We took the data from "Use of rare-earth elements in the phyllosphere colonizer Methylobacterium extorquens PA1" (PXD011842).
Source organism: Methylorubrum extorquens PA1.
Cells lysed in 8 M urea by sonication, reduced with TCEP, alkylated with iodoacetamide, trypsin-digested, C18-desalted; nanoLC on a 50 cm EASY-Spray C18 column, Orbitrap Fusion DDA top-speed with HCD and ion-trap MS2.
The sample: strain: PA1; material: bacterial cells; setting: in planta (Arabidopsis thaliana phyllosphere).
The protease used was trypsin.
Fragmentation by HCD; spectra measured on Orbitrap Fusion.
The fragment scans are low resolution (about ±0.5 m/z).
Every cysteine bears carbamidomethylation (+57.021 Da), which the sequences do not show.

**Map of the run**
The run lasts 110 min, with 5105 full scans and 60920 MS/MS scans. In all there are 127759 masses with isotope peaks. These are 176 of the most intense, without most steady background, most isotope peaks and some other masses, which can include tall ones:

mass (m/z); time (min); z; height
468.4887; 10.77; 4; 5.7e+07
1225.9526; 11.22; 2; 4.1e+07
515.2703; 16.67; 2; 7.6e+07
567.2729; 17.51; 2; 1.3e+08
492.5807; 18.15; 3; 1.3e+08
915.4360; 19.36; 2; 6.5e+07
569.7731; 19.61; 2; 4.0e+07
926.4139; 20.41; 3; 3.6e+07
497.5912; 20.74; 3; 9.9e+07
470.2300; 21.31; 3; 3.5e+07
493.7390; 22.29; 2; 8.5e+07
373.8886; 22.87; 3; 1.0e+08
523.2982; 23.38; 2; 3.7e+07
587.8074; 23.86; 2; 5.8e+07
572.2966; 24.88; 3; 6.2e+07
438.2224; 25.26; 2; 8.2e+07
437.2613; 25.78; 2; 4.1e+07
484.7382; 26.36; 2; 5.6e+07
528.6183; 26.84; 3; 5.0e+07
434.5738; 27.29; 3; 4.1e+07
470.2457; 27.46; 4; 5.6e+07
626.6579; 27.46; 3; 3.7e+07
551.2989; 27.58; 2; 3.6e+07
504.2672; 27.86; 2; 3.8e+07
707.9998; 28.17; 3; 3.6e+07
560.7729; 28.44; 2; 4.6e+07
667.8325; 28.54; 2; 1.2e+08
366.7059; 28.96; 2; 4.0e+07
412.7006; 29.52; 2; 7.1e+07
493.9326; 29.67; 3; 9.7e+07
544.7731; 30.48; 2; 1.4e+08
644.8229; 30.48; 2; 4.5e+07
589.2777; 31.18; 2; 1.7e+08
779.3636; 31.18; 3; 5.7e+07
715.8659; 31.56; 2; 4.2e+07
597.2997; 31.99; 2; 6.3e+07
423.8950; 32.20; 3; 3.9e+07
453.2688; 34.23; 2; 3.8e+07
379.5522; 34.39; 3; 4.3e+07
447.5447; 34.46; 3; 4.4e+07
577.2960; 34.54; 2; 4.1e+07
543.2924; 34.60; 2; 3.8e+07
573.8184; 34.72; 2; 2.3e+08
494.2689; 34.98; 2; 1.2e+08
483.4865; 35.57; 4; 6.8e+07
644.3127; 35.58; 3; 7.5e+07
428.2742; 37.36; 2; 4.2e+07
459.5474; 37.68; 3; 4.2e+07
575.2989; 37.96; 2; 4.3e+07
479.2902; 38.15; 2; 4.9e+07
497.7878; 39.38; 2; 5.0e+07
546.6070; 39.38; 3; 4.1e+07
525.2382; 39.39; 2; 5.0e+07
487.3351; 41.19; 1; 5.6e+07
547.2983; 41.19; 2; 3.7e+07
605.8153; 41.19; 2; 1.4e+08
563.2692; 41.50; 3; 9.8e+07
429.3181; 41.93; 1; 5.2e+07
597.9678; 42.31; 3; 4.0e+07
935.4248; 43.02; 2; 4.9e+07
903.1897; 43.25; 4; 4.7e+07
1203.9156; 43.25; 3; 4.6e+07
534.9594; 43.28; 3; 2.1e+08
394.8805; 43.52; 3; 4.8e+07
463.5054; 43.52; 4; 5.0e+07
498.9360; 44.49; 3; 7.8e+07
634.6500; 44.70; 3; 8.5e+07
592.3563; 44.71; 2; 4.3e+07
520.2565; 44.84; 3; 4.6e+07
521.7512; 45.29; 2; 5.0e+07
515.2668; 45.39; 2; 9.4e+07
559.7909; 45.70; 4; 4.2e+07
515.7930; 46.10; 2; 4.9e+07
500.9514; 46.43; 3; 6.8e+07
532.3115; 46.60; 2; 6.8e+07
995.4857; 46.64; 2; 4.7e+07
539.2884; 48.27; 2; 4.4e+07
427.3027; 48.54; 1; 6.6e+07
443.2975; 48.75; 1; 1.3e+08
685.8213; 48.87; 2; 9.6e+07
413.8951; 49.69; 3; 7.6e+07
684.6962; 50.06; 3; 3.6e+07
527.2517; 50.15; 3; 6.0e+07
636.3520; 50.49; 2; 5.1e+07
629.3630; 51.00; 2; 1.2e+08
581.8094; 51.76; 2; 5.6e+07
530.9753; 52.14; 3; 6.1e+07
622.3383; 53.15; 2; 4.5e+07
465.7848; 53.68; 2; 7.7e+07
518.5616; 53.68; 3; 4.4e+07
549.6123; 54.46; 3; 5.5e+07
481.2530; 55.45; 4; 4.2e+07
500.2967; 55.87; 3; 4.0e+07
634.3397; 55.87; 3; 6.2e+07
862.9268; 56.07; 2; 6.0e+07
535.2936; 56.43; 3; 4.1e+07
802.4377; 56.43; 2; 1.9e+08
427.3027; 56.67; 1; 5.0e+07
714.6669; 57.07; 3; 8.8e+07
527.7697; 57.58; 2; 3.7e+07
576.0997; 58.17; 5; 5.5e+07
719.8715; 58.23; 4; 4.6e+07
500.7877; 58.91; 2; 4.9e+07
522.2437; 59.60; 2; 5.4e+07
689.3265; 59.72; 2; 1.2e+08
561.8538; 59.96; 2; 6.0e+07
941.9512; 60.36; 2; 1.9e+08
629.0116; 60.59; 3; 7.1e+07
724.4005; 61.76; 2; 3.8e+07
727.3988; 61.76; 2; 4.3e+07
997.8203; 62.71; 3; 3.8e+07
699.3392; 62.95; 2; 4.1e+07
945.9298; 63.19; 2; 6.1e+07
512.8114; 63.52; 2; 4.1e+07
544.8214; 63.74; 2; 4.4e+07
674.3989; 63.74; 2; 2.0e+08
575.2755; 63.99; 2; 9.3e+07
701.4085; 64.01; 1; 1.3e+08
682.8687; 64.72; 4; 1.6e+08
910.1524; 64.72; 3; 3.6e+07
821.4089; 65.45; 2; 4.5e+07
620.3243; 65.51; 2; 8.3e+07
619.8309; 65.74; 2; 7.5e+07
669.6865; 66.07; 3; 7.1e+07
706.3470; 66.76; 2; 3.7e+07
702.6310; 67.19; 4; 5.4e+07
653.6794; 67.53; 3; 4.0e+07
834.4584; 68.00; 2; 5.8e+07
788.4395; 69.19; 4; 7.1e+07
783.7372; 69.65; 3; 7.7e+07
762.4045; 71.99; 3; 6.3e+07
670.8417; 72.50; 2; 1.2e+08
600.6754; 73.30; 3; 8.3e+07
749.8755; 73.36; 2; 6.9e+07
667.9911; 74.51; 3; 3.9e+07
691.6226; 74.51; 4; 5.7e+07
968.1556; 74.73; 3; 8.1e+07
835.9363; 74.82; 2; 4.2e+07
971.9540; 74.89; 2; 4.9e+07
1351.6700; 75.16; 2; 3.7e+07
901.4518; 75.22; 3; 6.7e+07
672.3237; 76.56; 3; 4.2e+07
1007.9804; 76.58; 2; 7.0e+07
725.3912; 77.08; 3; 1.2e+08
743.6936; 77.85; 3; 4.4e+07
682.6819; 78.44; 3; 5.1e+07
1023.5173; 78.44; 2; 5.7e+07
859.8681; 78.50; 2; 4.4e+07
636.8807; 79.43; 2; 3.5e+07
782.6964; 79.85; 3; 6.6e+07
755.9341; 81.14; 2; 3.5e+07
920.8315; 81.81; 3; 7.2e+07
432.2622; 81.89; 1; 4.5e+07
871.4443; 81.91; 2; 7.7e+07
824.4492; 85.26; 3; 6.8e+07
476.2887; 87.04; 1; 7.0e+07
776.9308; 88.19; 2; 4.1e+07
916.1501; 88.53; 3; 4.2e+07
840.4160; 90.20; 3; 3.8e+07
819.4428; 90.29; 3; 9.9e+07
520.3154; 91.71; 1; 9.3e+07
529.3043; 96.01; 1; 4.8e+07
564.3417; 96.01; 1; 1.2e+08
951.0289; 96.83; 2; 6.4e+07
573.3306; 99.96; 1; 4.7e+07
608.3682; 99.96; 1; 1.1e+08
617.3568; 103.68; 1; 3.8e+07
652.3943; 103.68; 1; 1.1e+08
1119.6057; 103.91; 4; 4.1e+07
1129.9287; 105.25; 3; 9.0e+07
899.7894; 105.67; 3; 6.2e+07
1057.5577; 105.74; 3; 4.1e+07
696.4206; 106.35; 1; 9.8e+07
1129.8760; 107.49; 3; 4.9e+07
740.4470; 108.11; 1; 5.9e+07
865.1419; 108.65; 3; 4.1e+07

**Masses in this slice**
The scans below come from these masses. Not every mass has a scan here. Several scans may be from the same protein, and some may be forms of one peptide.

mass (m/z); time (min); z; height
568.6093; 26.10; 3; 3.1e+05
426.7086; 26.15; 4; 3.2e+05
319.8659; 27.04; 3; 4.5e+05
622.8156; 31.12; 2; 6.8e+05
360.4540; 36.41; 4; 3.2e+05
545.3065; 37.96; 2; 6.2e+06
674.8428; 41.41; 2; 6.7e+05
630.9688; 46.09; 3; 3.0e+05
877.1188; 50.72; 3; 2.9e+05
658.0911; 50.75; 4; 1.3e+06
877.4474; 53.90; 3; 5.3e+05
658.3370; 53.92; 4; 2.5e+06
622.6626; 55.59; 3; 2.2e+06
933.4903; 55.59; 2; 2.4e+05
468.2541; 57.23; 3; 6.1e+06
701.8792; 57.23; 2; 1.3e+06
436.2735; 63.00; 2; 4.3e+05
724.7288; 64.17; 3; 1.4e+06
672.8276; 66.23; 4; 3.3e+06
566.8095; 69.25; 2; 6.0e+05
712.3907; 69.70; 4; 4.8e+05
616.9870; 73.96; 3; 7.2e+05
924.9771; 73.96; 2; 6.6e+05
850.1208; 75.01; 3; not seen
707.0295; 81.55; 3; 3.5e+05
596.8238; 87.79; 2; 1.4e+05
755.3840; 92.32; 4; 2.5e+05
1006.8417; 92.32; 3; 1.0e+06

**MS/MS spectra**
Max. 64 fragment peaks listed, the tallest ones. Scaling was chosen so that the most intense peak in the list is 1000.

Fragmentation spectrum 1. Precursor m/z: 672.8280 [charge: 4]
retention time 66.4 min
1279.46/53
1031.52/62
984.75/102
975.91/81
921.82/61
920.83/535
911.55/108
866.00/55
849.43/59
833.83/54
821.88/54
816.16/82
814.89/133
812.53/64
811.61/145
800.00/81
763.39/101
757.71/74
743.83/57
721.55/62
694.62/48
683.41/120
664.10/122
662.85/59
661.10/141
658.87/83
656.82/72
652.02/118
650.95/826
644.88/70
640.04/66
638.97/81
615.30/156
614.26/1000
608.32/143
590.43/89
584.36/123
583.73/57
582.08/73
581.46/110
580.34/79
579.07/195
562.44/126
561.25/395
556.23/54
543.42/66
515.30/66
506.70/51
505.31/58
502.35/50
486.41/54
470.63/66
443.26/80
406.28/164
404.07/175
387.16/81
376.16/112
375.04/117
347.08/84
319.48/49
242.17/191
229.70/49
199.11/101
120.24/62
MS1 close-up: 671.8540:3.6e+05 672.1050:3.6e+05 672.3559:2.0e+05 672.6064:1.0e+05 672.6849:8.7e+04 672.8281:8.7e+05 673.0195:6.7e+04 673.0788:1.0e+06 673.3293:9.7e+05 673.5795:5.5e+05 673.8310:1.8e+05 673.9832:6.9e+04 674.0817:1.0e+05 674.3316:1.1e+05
Peptide candidates: no confident match

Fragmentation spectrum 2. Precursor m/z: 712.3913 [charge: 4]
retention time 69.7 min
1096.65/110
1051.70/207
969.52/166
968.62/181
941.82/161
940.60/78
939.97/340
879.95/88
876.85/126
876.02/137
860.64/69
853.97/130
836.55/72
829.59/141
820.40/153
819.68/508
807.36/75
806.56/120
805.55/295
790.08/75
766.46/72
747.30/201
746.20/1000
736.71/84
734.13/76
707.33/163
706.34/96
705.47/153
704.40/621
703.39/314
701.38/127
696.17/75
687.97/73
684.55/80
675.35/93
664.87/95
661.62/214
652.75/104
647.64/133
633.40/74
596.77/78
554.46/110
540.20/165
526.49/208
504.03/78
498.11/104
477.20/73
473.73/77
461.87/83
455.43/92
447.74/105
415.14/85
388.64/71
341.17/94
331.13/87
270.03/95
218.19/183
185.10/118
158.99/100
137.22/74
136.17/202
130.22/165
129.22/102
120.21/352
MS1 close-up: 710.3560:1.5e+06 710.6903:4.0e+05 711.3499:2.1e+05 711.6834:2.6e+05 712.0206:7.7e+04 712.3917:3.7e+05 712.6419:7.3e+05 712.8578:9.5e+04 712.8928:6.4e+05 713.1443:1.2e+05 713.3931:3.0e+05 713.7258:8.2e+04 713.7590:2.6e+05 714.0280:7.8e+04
Peptide candidates:
#1 GLKRPSVAIEPGDVAFLQYTGGTTGIAK, near certain, 99%
Assignments: 746.20 is b15²⁺ | 704.40 is y8 | 819.68 is b16²⁺ | 120.21 is F immonium | 939.97 is b18²⁺ | 805.55 is y9 | 526.49 is b10²⁺ | 1051.70 is b10 | 136.17 is Y immonium | 218.19 is y2 | 968.62 is y10 | 705.47 is y8 isotope | 876.02 is b17²⁺ | 806.56 is y9 isotope | 1096.65 is y11 | 129.22 is y1-H2O | 455.43 is b4 | 461.87 is b9²⁺

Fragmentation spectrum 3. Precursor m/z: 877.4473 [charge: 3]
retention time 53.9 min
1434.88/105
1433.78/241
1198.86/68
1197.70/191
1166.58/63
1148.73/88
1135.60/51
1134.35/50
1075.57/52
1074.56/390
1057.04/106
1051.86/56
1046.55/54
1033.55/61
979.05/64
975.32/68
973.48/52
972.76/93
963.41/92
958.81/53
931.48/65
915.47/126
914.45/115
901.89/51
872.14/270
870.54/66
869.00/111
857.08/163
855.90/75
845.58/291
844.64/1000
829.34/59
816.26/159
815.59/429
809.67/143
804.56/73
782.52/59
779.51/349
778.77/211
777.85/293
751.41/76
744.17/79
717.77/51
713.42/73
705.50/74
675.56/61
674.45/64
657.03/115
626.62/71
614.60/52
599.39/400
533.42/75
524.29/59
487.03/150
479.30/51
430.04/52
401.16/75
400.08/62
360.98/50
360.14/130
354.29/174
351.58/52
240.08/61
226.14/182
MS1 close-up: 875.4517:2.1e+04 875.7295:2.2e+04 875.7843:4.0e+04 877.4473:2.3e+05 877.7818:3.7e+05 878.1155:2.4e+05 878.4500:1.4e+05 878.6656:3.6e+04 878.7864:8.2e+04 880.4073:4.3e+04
Peptide candidates:
#1 ADITCNKN(+0.98)GVPFDPQKPTITSGIR, very likely, 90%
#2 ADITCN(+0.98)KNGVPFDPQKPTITSGIR, long shot, 5%
Assignments, assuming the first: 844.64 is y8 | 815.59 is y22³⁺ | 599.39 is y11²⁺ | 1074.56 is b10 | 777.85 is y21³⁺ | 845.58 is y8 isotope | 1433.78 is b13 | 1197.70 is y11 | 857.08 is y16²⁺ | 487.03 is y9²⁺ | 914.45 is y17²⁺ | 657.03 is y12²⁺ | 1434.88 is b13 isotope | 972.76 is y9 | 533.42 is y5 | 1198.86 is y11 isotope | 1075.57 is b10 isotope

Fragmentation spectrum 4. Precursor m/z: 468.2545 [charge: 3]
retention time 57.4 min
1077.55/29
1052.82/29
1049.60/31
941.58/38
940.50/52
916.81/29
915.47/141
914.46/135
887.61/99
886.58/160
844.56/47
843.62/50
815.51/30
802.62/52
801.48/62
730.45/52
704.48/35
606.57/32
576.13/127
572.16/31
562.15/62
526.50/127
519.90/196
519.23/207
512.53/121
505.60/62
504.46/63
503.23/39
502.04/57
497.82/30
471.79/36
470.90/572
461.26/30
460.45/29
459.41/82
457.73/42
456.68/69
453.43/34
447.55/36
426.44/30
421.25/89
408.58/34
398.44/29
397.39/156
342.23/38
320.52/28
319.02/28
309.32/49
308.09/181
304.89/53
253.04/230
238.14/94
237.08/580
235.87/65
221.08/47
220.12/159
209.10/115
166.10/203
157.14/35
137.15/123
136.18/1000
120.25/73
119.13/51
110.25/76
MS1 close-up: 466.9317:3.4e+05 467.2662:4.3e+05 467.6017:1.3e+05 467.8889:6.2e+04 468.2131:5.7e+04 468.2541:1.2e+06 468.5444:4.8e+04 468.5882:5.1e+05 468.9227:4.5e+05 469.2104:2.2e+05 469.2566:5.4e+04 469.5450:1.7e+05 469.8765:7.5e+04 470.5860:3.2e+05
Peptide candidates:
#1 VHALTDRFPIYA, near certain, 99%
Assignments: 136.18 is Y immonium | 237.08 is b2 | 470.90 is b8²⁺ | 253.04 is y2 | 519.23 is b9²⁺ | 308.09 is b3 | 397.39 is b7²⁺ | 576.13 is b10²⁺ | 209.10 is a2 | 421.25 is b4 | 940.50 is b8 | 119.13 is b2²⁺ | 941.58 is b8 isotope | 319.02 is b6²⁺

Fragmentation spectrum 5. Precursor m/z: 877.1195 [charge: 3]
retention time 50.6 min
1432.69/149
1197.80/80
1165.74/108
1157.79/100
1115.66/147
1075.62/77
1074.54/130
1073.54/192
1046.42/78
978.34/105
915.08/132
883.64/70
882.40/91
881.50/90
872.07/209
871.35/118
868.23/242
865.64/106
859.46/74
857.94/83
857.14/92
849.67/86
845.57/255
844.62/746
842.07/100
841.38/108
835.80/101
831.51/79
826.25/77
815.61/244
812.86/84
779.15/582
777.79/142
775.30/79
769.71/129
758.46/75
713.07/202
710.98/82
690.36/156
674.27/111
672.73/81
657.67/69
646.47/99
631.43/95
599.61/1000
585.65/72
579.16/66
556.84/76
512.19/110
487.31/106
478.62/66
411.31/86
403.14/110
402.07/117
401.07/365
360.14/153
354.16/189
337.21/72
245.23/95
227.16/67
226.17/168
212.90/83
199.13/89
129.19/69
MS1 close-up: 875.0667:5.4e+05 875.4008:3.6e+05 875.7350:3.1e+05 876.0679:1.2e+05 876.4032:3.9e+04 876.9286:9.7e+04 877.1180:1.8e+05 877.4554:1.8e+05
Compared with scan 3, this peptide measures about 0.98 Da lighter. Shared peaks include scan 3's y8, y11, y11²⁺, y16²⁺ and y21³⁺.
Peptide candidates:
#1 ADITCNKNGVPFDPQKPTITSGIR, very likely, 90%
Assignments: 599.61 is y11²⁺ | 844.62 is y8 | 779.15 is y14²⁺ | 401.07 is b4 | 845.57 is y8 isotope | 1073.54 is b10 | 1432.69 is b13 | 777.79 is y21³⁺ | 1074.54 is b10 isotope | 871.35 is p-H2O³⁺ | 402.07 is b4 isotope | 1165.74 is y21²⁺ | 978.34 is y18²⁺ | 646.47 is y6 | 857.14 is y16²⁺ | 1197.80 is y11

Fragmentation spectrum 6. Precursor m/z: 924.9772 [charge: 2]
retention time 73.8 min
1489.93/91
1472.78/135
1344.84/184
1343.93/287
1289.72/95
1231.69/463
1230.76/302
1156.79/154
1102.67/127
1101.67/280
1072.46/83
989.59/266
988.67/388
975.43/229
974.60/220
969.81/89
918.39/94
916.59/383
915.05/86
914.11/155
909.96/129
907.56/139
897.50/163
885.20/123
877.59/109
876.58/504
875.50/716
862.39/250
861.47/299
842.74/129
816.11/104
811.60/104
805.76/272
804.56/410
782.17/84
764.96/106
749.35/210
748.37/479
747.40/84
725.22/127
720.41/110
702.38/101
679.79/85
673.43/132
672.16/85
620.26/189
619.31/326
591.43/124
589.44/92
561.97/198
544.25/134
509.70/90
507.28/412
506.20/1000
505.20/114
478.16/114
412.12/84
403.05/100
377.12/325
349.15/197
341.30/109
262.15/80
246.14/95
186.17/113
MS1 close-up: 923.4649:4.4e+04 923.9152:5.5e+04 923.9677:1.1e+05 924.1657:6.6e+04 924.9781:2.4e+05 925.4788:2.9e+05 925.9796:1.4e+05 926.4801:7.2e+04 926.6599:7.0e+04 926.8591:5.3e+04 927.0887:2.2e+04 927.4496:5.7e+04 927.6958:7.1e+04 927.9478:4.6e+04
Peptide candidates:
#1 (-17.03)-QQHEIELIASENIVSR, near certain, 99%
Assignments: 506.20 is b4 | 875.50 is y8 | 876.58 is y8 isotope | 748.37 is b6 | 507.28 is b4 isotope | 804.56 is y7 | 988.67 is y9 | 619.31 is b5 | 377.12 is b3 | 1230.76 is y11 | 861.47 is b7 | 1343.93 is y12 | 1101.67 is y10 | 989.59 is y9 isotope | 974.60 is b8 | 749.35 is b6 isotope | 349.15 is a3 | 1344.84 is y12 isotope | 1472.78 is y13 | 1102.67 is y10 isotope | 591.43 is a5 | 478.16 is a4 | 720.41 is a6 | 262.15 is y2

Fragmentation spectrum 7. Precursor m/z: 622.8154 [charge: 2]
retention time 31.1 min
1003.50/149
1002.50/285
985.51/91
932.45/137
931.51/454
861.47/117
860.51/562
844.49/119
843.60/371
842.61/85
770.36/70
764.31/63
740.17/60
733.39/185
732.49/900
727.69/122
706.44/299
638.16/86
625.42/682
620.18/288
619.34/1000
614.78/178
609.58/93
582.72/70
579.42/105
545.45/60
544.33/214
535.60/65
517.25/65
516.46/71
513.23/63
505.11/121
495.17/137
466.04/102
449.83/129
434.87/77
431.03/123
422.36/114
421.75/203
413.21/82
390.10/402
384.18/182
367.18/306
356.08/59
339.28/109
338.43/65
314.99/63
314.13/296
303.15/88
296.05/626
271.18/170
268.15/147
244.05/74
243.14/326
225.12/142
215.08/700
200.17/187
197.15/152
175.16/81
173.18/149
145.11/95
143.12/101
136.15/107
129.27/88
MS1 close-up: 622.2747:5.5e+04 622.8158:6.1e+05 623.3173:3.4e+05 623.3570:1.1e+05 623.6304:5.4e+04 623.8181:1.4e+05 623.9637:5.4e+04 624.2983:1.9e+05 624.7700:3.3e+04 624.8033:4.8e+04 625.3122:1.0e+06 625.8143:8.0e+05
Peptide candidates:
#1 ELAAQINDSGAR, near certain, 99%
Assignments: 619.34 is y6 | 732.49 is y7 | 215.08 is a2 | 296.05 is b3-H2O | 860.51 is y8 | 931.51 is y9 | 390.10 is y4 | 243.14 is b2 | 367.18 is b4-H2O or y7²⁺ | 314.13 is b3 | 620.18 is y6 isotope | 1002.50 is y10 | 733.39 is y7 isotope | 1003.50 is y10 isotope | 225.12 is b2-H2O | 495.17 is b5-H2O | 932.45 is y9 isotope | 431.03 is y8²⁺ | 505.11 is y5 | 861.47 is y8 isotope | 985.51 is y10-NH3 | 303.15 is y3 | 175.16 is y1 | 513.23 is b5 | 740.17 is b7

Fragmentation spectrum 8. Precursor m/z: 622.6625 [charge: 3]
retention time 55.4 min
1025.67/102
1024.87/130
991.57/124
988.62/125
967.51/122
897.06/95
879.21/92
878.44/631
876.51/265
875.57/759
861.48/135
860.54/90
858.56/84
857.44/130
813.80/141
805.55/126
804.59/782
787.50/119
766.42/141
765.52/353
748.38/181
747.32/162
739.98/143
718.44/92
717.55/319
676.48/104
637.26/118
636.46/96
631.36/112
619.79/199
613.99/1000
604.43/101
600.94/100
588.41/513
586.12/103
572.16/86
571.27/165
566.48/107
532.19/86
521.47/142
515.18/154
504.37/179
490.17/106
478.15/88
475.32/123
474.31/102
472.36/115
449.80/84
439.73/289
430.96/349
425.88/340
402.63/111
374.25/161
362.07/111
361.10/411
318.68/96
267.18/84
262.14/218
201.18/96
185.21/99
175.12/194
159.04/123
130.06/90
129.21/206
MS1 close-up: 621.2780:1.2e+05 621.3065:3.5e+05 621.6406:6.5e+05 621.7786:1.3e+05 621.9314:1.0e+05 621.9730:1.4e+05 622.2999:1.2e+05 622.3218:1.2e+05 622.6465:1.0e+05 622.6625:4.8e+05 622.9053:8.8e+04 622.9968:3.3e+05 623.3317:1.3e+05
Relative to scan 6, the neutral mass is about 17.03 Da heavier. The peaks in common include that scan's y2, y7, y8 and y9. Moved by the same mass: that scan's b5 to 636.46, b6 to 765.52, b7 to 878.44, b8 to 991.57.
Peptide candidates:
#1 QQHEIELIASENIVSR, near certain, 99%
Assignments: 804.59 is y7 | 875.57 is y8 | 878.44 is b7 | 588.41 is y5 | 361.10 is y3 | 765.52 is b6 | 717.55 is y6 | 439.73 is b7²⁺ | 876.51 is y8 isotope | 262.14 is y2 | 175.12 is y1 | 748.38 is b6-NH3 | 747.32 is b6-H2O | 766.42 is b6 isotope | 988.62 is y9 | 991.57 is b8 | 787.50 is y7-NH3 | 362.07 is y3 isotope | 566.48 is b10-H2O²⁺ | 474.31 is y4 | 636.46 is b5 | 318.68 is b5²⁺ | 718.44 is y6 isotope | 860.54 is b7-H2O or y15-H2O²⁺ | 532.19 is b9²⁺

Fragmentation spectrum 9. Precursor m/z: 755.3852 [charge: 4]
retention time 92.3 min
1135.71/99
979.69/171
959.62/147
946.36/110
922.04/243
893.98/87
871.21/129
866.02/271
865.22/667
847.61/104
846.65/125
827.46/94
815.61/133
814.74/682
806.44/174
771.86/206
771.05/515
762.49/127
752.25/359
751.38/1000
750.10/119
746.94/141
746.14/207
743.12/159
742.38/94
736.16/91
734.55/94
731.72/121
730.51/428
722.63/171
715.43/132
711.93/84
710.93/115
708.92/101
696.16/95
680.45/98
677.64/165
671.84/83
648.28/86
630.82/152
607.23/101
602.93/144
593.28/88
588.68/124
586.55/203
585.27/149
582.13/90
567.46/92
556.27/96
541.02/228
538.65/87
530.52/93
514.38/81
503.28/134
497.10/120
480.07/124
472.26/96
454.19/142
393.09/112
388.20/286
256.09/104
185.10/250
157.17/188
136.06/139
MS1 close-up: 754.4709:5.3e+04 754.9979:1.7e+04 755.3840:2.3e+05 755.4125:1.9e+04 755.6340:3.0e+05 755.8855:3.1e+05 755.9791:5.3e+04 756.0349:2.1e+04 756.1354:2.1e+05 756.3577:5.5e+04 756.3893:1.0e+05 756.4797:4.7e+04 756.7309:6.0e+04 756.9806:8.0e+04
Peptide candidates:
#1 ALADTIISGGYDITSGGTDNHLMLVDLQK, very likely, 90%
Assignments: 814.74 is y15²⁺ | 865.22 is y16²⁺ | 771.05 is y14²⁺ | 388.20 is y3 | 185.10 is b2 | 157.17 is a2 | 585.27 is b6 | 959.62 is y8 | 454.19 is b5-H2O | 136.06 is Y immonium | 503.28 is y4 | 715.43 is y6 | 256.09 is b3 | 680.45 is b7-H2O | 472.26 is b5 | 742.38 is y13²⁺

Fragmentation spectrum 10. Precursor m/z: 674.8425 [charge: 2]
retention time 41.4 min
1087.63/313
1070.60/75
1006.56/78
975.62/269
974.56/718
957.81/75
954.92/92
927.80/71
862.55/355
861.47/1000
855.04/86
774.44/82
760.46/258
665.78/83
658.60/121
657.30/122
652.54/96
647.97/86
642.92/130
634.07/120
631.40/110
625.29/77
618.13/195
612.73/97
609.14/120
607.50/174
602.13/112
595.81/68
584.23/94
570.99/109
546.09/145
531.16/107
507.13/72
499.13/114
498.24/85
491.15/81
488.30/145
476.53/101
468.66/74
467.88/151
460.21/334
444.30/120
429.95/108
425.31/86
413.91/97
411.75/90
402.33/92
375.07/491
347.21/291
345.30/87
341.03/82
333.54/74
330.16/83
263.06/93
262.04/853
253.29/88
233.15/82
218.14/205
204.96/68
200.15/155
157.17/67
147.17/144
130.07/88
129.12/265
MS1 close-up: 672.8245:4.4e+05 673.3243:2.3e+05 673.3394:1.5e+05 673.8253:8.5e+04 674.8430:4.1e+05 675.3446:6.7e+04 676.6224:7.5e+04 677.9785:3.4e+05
Peptide candidates:
#1 GGM(+15.99)ILTNDEALAK, near certain, 99%
Assignments: 861.47 is y8 | 262.04 is b3 | 974.56 is y9 | 375.07 is b4 | 862.55 is y8 isotope | 460.21 is a5 | 1087.63 is y10 | 347.21 is a4 | 975.62 is y9 isotope | 129.12 is y1-H2O | 760.46 is y7 | 218.14 is y2 | 618.13 is y11²⁺ | 200.15 is y2-H2O | 488.30 is b5 | 147.17 is y1 | 402.33 is y4 | 665.78 is p-H2O²⁺ | 1070.60 is y10-NH3

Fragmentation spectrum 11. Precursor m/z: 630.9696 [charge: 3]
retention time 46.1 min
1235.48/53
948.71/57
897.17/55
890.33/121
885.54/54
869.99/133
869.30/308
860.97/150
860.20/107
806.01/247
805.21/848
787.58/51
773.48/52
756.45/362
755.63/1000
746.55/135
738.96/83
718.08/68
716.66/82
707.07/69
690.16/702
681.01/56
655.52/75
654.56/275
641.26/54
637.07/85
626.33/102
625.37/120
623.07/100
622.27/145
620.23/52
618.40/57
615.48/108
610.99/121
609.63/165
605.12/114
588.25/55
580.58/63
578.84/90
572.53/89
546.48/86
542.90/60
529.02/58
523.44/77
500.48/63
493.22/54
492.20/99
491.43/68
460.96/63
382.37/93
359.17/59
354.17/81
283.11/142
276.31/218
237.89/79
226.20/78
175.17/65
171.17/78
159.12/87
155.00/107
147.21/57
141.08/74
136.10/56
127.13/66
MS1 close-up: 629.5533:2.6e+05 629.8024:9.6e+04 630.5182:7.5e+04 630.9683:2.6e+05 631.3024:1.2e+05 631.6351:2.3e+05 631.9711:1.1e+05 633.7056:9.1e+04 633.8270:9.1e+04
Peptide candidates:
#1 GPQVMAGYWNRPEETR, near certain, 99%
Assignments: 755.63 is y12²⁺ | 805.21 is y13²⁺ | 690.16 is y11²⁺ | 869.30 is y14²⁺ | 654.56 is y10²⁺ | 276.31 is y2 | 622.27 is b11-H2O²⁺ or b11-NH3²⁺ | 283.11 is b3 | 746.55 is y12-H2O²⁺ | 625.37 is p-H2O³⁺ | 155.00 is b2 | 382.37 is b4 | 159.12 is W immonium | 354.17 is a4 | 127.13 is a2 | 175.17 is y1 | 136.10 is Y immonium | 681.01 is y11-H2O²⁺ | 641.26 is b7 | 787.58 is y6

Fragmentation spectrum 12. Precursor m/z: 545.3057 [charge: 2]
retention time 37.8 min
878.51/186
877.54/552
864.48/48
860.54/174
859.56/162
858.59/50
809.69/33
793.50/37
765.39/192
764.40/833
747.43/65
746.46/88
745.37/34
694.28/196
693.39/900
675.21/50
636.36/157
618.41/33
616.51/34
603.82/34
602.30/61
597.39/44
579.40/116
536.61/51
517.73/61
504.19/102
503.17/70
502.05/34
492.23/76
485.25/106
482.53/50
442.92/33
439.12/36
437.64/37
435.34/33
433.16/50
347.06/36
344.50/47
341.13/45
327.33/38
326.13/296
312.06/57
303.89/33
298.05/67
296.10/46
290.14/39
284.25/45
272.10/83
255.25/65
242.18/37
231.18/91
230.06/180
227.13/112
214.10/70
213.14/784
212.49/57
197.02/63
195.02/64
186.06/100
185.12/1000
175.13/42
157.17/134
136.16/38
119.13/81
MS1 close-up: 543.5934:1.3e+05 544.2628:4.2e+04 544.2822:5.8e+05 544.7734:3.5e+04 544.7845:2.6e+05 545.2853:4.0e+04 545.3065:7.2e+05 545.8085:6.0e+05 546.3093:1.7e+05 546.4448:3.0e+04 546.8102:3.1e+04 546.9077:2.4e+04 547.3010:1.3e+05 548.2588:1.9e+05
Peptide candidates:
#1 VIIAGGSGYPR, near certain, 99%
Assignments: 185.12 is a2 | 693.39 is y7 | 764.40 is y8 | 213.14 is b2 | 877.54 is y9 | 326.13 is b3 | 694.28 is y7 isotope | 765.39 is y8 isotope | 878.51 is y9 isotope | 860.54 is y9-NH3 | 859.56 is y9-H2O | 636.36 is y6 | 157.17 is y1-H2O | 579.40 is y5 | 746.46 is y8-H2O | 272.10 is y2 | 492.23 is y4 | 255.25 is y2-NH3 | 175.13 is y1 | 136.16 is Y immonium | 435.34 is y3 | 618.41 is y6-H2O

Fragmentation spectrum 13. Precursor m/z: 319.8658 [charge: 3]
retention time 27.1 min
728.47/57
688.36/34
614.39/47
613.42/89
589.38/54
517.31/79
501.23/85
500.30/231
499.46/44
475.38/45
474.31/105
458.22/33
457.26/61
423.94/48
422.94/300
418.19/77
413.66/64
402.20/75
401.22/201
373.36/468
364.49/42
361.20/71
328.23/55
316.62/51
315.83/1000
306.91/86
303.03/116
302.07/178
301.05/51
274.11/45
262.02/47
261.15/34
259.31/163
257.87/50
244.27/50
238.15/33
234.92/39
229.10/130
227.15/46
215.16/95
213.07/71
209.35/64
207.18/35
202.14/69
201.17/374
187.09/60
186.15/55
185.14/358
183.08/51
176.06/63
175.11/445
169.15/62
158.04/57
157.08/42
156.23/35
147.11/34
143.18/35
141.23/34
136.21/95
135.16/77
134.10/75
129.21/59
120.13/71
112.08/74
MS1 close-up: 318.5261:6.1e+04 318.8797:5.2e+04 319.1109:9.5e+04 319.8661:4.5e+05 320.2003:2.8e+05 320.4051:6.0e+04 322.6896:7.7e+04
Peptide candidates:
#1 IVDLVSRR, near certain, 99%
Assignments: 315.83 is y5²⁺ | 373.36 is y6²⁺ | 175.11 is y1 | 185.14 is a2 | 422.94 is y7²⁺ | 500.30 is y4-NH3 | 401.22 is y3-NH3 | 259.31 is y4²⁺ | 613.42 is y5-NH3 | 306.91 is y5-H2O²⁺ | 501.23 is y4-NH3 isotope | 517.31 is y4 | 418.19 is y3 | 402.20 is y3-NH3 isotope | 213.07 is b2 | 328.23 is b3 | 614.39 is y5-NH3 isotope

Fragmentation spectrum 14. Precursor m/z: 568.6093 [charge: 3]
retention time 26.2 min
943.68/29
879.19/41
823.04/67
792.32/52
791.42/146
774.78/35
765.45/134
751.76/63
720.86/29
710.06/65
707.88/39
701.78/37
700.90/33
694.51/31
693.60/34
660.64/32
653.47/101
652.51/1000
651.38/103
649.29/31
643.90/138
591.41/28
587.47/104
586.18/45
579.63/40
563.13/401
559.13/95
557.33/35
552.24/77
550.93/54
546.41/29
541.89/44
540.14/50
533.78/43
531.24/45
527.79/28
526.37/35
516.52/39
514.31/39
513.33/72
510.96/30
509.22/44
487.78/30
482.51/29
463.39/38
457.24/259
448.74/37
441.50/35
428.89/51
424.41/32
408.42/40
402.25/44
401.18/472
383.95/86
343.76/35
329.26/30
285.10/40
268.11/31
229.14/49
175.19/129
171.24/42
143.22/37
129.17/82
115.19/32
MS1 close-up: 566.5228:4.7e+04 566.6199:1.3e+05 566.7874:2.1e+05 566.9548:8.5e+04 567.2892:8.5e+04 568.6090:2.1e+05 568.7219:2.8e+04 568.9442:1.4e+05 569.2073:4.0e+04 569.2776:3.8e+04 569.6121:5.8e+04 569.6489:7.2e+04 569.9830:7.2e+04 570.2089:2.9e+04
Peptide candidates:
#1 REDQRIDMEQVER, near certain, 99%
Assignments: 652.51 is y10²⁺ | 401.18 is b3 | 457.24 is b7²⁺ | 791.42 is y6 | 765.45 is b12²⁺ or y12-H2O²⁺ | 175.19 is y1 | 587.47 is b9²⁺ | 651.38 is b10²⁺ | 129.17 is a1 | 513.33 is y4-H2O | 710.06 is y11²⁺ | 792.32 is y6 isotope | 531.24 is y4 | 402.25 is b3 isotope

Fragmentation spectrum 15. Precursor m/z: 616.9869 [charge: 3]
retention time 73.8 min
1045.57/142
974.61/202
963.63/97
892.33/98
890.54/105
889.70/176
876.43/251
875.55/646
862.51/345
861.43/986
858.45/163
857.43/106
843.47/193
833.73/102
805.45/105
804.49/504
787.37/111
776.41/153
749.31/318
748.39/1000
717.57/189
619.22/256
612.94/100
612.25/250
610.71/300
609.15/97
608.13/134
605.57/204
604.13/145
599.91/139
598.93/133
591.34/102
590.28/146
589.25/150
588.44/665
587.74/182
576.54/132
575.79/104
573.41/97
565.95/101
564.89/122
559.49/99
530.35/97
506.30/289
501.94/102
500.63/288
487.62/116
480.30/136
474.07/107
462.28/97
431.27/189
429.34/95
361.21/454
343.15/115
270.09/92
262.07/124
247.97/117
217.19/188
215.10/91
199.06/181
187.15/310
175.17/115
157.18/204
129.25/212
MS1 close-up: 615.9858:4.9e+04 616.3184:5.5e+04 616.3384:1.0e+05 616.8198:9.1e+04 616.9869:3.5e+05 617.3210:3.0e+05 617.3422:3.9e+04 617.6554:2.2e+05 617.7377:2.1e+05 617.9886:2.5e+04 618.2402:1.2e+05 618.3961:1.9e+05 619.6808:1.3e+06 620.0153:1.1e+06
The same neutral mass as scan 6, at another charge and at about the same time. The peaks in common include scan 6's b4, b6, b7, b8, y7 and y8.
Peptide candidates:
#1 (-17.03)-QQHEIELIASENIVSR, near certain, 99%
Assignments: 748.39 is b6 | 861.43 is b7 | 588.44 is y5 | 875.55 is y8 | 804.49 is y7 | 361.21 is y3 | 862.51 is b7 isotope | 749.31 is b6 isotope | 506.30 is b4 | 876.43 is y8 isotope | 157.18 is y1-H2O | 974.61 is b8 | 843.47 is b7-H2O | 717.57 is y6 | 431.27 is b7²⁺ | 589.25 is y5 isotope | 1045.57 is b9 | 175.17 is y1

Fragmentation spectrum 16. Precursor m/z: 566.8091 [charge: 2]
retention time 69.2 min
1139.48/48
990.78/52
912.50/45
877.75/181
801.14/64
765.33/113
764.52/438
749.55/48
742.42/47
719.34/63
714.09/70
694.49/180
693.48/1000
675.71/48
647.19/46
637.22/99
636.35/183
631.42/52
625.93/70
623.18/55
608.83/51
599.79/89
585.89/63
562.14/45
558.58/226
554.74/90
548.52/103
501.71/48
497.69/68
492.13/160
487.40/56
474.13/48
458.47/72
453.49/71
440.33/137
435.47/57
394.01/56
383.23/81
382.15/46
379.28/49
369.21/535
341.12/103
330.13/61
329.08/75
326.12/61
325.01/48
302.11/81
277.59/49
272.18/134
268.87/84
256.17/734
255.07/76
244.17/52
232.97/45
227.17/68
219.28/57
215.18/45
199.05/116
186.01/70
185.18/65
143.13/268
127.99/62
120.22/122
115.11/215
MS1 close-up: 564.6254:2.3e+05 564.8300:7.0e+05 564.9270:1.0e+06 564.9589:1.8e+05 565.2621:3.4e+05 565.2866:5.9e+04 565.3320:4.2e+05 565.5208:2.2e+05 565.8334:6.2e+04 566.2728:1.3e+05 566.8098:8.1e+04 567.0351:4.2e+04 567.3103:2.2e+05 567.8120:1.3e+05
Against scan 12, this peptide measures about 43.01 Da heavier. The peaks in common include that scan's y2, y4, y6, y7, y8 and y9. Moved by the same mass: scan 12's b2 to 256.17, b3 to 369.21.
Peptide candidates:
#1 (+43.01)-VIIAGGSGYPR, very likely, 90%
Assignments: 693.48 is y7 | 256.17 is b2 | 369.21 is b3 | 764.52 is y8 | 143.13 is b1 | 115.11 is a1 | 636.35 is y6 | 877.75 is y9 | 694.49 is y7 isotope | 492.13 is y4 | 440.33 is b4 | 272.18 is y2 | 765.33 is y8 isotope | 341.12 is a3 | 637.22 is y6 isotope

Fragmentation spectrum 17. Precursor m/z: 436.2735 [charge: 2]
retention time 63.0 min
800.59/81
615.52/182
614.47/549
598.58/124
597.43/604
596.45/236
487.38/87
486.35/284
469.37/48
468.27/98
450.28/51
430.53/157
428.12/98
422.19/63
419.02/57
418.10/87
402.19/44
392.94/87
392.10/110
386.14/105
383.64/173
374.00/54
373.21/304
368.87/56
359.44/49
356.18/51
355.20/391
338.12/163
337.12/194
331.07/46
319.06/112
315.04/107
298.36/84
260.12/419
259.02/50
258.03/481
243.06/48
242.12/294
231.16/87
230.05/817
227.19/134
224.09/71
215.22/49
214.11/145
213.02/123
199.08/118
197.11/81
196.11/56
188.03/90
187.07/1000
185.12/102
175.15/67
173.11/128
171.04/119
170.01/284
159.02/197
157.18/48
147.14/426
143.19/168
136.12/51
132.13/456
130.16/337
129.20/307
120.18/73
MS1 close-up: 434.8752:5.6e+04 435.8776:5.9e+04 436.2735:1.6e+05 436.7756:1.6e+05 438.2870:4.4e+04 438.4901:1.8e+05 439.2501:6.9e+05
Peptide candidates:
#1 AWQILLK, near certain, 99%
Assignments: 230.05 is a2 | 614.47 is y5 | 258.03 is b2 | 147.14 is y1 | 260.12 is y2 | 355.20 is y3-H2O | 373.21 is y3 | 242.12 is y2-H2O | 486.35 is y4 | 159.02 is W immonium | 615.52 is y5 isotope | 386.14 is b3 | 487.38 is y4 isotope | 800.59 is y6

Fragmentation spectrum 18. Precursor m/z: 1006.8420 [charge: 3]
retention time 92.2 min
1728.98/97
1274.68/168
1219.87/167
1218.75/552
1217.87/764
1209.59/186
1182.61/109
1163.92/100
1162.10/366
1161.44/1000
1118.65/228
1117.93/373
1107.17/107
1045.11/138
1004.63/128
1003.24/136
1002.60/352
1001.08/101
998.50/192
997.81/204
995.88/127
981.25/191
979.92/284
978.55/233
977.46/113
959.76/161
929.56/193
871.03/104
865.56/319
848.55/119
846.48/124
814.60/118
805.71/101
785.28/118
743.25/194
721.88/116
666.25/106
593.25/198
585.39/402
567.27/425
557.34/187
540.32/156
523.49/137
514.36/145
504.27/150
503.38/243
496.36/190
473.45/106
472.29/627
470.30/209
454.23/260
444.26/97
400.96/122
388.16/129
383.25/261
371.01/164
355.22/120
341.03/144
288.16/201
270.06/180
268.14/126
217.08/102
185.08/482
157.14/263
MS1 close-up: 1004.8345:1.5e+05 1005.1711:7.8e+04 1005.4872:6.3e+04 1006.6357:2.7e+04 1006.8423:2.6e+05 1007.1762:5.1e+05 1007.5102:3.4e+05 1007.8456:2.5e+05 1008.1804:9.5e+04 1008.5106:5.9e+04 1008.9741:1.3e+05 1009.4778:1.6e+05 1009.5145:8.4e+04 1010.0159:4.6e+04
The same neutral mass as scan 9, in a different charge state and at about the same time. The peaks in common include scan 9's b2, b5, b6, y3, y4, y8 and y15²⁺.
Peptide candidates:
#1 ALADTIISGGYDITSGGTDNHLMLVDLQK, very likely, 90%
Assignments: 1161.44 is y22²⁺ | 1217.87 is y23²⁺ | 472.29 is b5 | 185.08 is b2 | 567.27 is b6-H2O | 585.39 is b6 | 1117.93 is y21²⁺ | 157.14 is a2 | 454.23 is b5-H2O | 503.38 is y4 | 557.34 is a6 | 959.76 is y8 | 514.36 is y14³⁺ | 388.16 is y3 | 846.48 is y7 | 814.60 is y15²⁺ | 473.45 is b5 isotope | 1001.08 is p-H2O³⁺ | 1728.98 is y16 | 444.26 is a5

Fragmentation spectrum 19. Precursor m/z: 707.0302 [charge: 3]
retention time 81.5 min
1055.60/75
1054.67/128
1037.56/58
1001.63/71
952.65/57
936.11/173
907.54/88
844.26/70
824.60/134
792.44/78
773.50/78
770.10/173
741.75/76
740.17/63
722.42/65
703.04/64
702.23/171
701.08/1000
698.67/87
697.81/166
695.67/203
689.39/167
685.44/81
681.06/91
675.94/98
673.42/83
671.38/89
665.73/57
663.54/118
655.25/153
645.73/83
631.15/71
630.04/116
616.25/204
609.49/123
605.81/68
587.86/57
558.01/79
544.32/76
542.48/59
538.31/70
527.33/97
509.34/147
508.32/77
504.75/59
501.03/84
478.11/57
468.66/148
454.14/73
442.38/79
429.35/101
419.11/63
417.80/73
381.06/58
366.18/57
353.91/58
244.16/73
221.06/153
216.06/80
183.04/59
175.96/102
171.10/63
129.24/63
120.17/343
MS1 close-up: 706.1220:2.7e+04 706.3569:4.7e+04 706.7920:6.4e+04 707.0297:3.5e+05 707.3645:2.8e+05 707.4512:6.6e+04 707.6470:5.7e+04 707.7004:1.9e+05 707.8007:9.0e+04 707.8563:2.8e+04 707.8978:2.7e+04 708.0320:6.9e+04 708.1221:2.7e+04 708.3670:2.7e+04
Peptide candidates:
#1 FTNFAGVNTLFNALNNHPK, near certain, 99%
Assignments: 701.08 is p-H2O³⁺ | 120.17 is F immonium | 936.11 is y17²⁺ | 770.10 is y14²⁺ | 1054.67 is y9 | 609.49 is y5 | 907.54 is y8 | 741.75 is y13²⁺ | 1055.60 is y9 isotope | 244.16 is y2 | 722.42 is y6 | 129.24 is y1-H2O | 952.65 is b9

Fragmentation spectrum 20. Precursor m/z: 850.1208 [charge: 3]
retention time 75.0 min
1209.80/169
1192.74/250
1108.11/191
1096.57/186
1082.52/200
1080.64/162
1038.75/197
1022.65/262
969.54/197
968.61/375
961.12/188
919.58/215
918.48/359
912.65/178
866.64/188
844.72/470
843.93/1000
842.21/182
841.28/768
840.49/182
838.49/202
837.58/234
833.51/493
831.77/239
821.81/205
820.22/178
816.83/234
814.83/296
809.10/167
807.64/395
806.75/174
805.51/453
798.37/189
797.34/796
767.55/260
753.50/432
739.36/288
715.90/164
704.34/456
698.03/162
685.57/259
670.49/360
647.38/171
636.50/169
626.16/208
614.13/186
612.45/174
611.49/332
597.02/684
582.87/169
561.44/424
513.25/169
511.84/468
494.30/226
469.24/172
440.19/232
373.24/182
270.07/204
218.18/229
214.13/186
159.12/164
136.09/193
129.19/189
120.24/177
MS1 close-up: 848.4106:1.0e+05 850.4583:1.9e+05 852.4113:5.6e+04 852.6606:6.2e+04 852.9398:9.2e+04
Against scan 2, this peptide measures about 298.20 Da lighter. The peaks in common include scan 2's y2, y8, y9, y10 and y11. Moved by the same mass, divided by the ion's charge: scan 2's b10 to 753.50 (b7 here), b15²⁺ to 597.02 (b12²⁺ here), b16²⁺ to 670.49 (b13²⁺ here).
Peptide candidates:
#1 RPSVAIEPGDVAFLQYTGGTTGIAK, near certain, 99%
Assignments: 597.02 is b12²⁺ | 833.51 is b8-NH3 | 511.84 is b10²⁺ | 704.34 is y8 | 805.51 is y9 | 753.50 is b7 | 561.44 is b11²⁺ | 968.61 is y10 | 670.49 is b13²⁺ | 1022.65 is b10 | 1192.74 is b12 | 440.19 is b4 | 218.18 is y2 | 821.81 is y16²⁺ | 969.54 is y10 isotope | 136.09 is Y immonium | 129.19 is a1 or y1-H2O | 1096.57 is y11 | 120.24 is F immonium | 647.38 is y7 | 1209.80 is y12

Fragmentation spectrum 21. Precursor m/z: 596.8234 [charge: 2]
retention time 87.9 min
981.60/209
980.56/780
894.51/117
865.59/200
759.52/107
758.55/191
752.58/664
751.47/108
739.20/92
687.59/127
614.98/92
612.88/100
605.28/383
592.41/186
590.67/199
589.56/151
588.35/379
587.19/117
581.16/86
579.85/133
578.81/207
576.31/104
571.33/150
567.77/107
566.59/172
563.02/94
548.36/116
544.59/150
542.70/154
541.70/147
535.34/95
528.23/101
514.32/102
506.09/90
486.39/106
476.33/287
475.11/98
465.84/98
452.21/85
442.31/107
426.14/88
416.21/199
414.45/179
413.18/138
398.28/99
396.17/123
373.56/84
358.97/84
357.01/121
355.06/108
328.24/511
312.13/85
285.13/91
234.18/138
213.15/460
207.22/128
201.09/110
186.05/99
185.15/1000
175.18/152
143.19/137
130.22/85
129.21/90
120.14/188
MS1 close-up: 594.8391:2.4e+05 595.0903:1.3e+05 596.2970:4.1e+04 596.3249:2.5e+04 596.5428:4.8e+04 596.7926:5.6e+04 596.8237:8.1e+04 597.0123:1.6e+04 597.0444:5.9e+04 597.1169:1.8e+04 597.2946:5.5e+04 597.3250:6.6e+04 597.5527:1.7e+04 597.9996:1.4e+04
Peptide candidates:
#1 IVDLFEAVMR, near certain, 99%
Assignments: 185.15 is a2 | 980.56 is y8 | 752.58 is y6 | 328.24 is b3 | 213.15 is b2 | 605.28 is y5 | 476.33 is y4 | 981.60 is y8 isotope | 865.59 is y7 | 120.14 is F immonium | 175.18 is y1

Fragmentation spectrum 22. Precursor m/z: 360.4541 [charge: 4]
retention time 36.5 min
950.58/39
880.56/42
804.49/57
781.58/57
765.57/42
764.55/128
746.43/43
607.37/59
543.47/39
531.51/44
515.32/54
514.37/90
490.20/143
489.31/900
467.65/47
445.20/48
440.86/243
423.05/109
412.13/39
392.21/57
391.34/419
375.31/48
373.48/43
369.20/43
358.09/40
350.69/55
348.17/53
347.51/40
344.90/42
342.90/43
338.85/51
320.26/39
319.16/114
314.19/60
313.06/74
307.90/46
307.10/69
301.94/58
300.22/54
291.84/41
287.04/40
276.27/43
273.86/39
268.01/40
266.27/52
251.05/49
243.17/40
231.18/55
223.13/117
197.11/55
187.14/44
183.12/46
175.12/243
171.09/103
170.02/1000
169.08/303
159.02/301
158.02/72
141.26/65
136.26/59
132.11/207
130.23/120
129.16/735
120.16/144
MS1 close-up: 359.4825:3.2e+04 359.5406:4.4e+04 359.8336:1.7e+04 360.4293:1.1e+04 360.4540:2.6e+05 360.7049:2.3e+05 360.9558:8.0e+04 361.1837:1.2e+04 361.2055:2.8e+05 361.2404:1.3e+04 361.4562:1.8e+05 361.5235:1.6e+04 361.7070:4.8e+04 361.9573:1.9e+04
Peptide candidates:
#1 WFKPVSYTVRR, near certain, 99%
Assignments: 489.31 is y8²⁺ | 391.34 is y6²⁺ | 159.02 is W immonium | 175.12 is y1 | 440.86 is y7²⁺ | 120.16 is F immonium | 514.37 is y4-NH3 | 445.20 is b3-NH3 | 880.56 is y7

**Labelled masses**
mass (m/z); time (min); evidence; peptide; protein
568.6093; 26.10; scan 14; REDQRIDMEQVER; glyA
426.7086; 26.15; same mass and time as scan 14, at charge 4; REDQRIDMEQVER; glyA
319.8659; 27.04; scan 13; IVDLVSRR; Long-chain-fatty-acid--CoA ligase (A0A1S1P2B6)
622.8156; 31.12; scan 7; ELAAQINDSGAR; Long-chain-fatty-acid--CoA ligase (A0A1S1P2B6)
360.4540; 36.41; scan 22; WFKPVSYTVRR; glyA
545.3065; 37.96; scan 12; VIIAGGSGYPR; glyA
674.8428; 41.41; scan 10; GGM(+15.99)ILTNDEALAK; glyA
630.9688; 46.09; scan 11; GPQVMAGYWNRPEETR; Long-chain-fatty-acid--CoA ligase (A0A1S1P2B6)
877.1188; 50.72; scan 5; ADITCNKNGVPFDPQKPTITSGIR; glyA
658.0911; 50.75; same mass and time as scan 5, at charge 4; ADITCNKNGVPFDPQKPTITSGIR; glyA
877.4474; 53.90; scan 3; ADITCNKN(+0.98)GVPFDPQKPTITSGIR (site uncertain); glyA
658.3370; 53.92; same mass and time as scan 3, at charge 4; ADITCNKN(+0.98)GVPFDPQKPTITSGIR (site uncertain); glyA
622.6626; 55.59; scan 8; QQHEIELIASENIVSR; glyA
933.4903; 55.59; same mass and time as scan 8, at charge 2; QQHEIELIASENIVSR; glyA
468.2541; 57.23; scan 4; VHALTDRFPIYA; glyA
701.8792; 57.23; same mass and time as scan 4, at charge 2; VHALTDRFPIYA; glyA
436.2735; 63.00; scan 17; AWQILLK; dnaX
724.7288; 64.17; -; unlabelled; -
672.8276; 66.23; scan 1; unlabelled; -
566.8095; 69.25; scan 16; (+43.01)-VIIAGGSGYPR; glyA
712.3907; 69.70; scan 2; GLKRPSVAIEPGDVAFLQYTGGTTGIAK; Long-chain-fatty-acid--CoA ligase (A0A1S1P2B6)
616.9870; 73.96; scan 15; (-17.03)-QQHEIELIASENIVSR; glyA
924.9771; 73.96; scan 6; (-17.03)-QQHEIELIASENIVSR; glyA
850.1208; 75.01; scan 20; RPSVAIEPGDVAFLQYTGGTTGIAK; Long-chain-fatty-acid--CoA ligase (A0A1S1P2B6)
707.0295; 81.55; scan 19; FTNFAGVNTLFNALNNHPK; Long-chain-fatty-acid--CoA ligase (A0A1S1P2B6)
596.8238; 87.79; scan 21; IVDLFEAVMR; dnaX
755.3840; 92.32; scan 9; ALADTIISGGYDITSGGTDNHLMLVDLQK; glyA
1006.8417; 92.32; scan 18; ALADTIISGGYDITSGGTDNHLMLVDLQK; glyA

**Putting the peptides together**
- Scans 2, 7, 11, 13, 19 and 20: 6 peptides of Long-chain-fatty-acid--CoA ligase (BK022_19075, A0A1S1P2B6, Methylorubrum extorquens). These scans cover residues 129-140, 180-187, 214-241, 320-338 and 431-446 of its 578 residues.
- Scans 3, 4, 5, 6, 8, 9, 10, 12, 14, 15, 16, 18 and 22: 8 peptides of Serine hydroxymethyltransferase (glyA, A9VYW6, Methylorubrum extorquens). These scans cover residues 38-53, 151-173, 182-192, 249-261, 308-336, 351-374 and 423-434 of its 434 residues.
- Scans 17 and 21: 2 peptides of DNA polymerase III subunit gamma/tau (dnaX, A0AAX3WK65, Methylorubrum extorquens). These scans cover residues 281-290 and 362-368 of its 626 residues.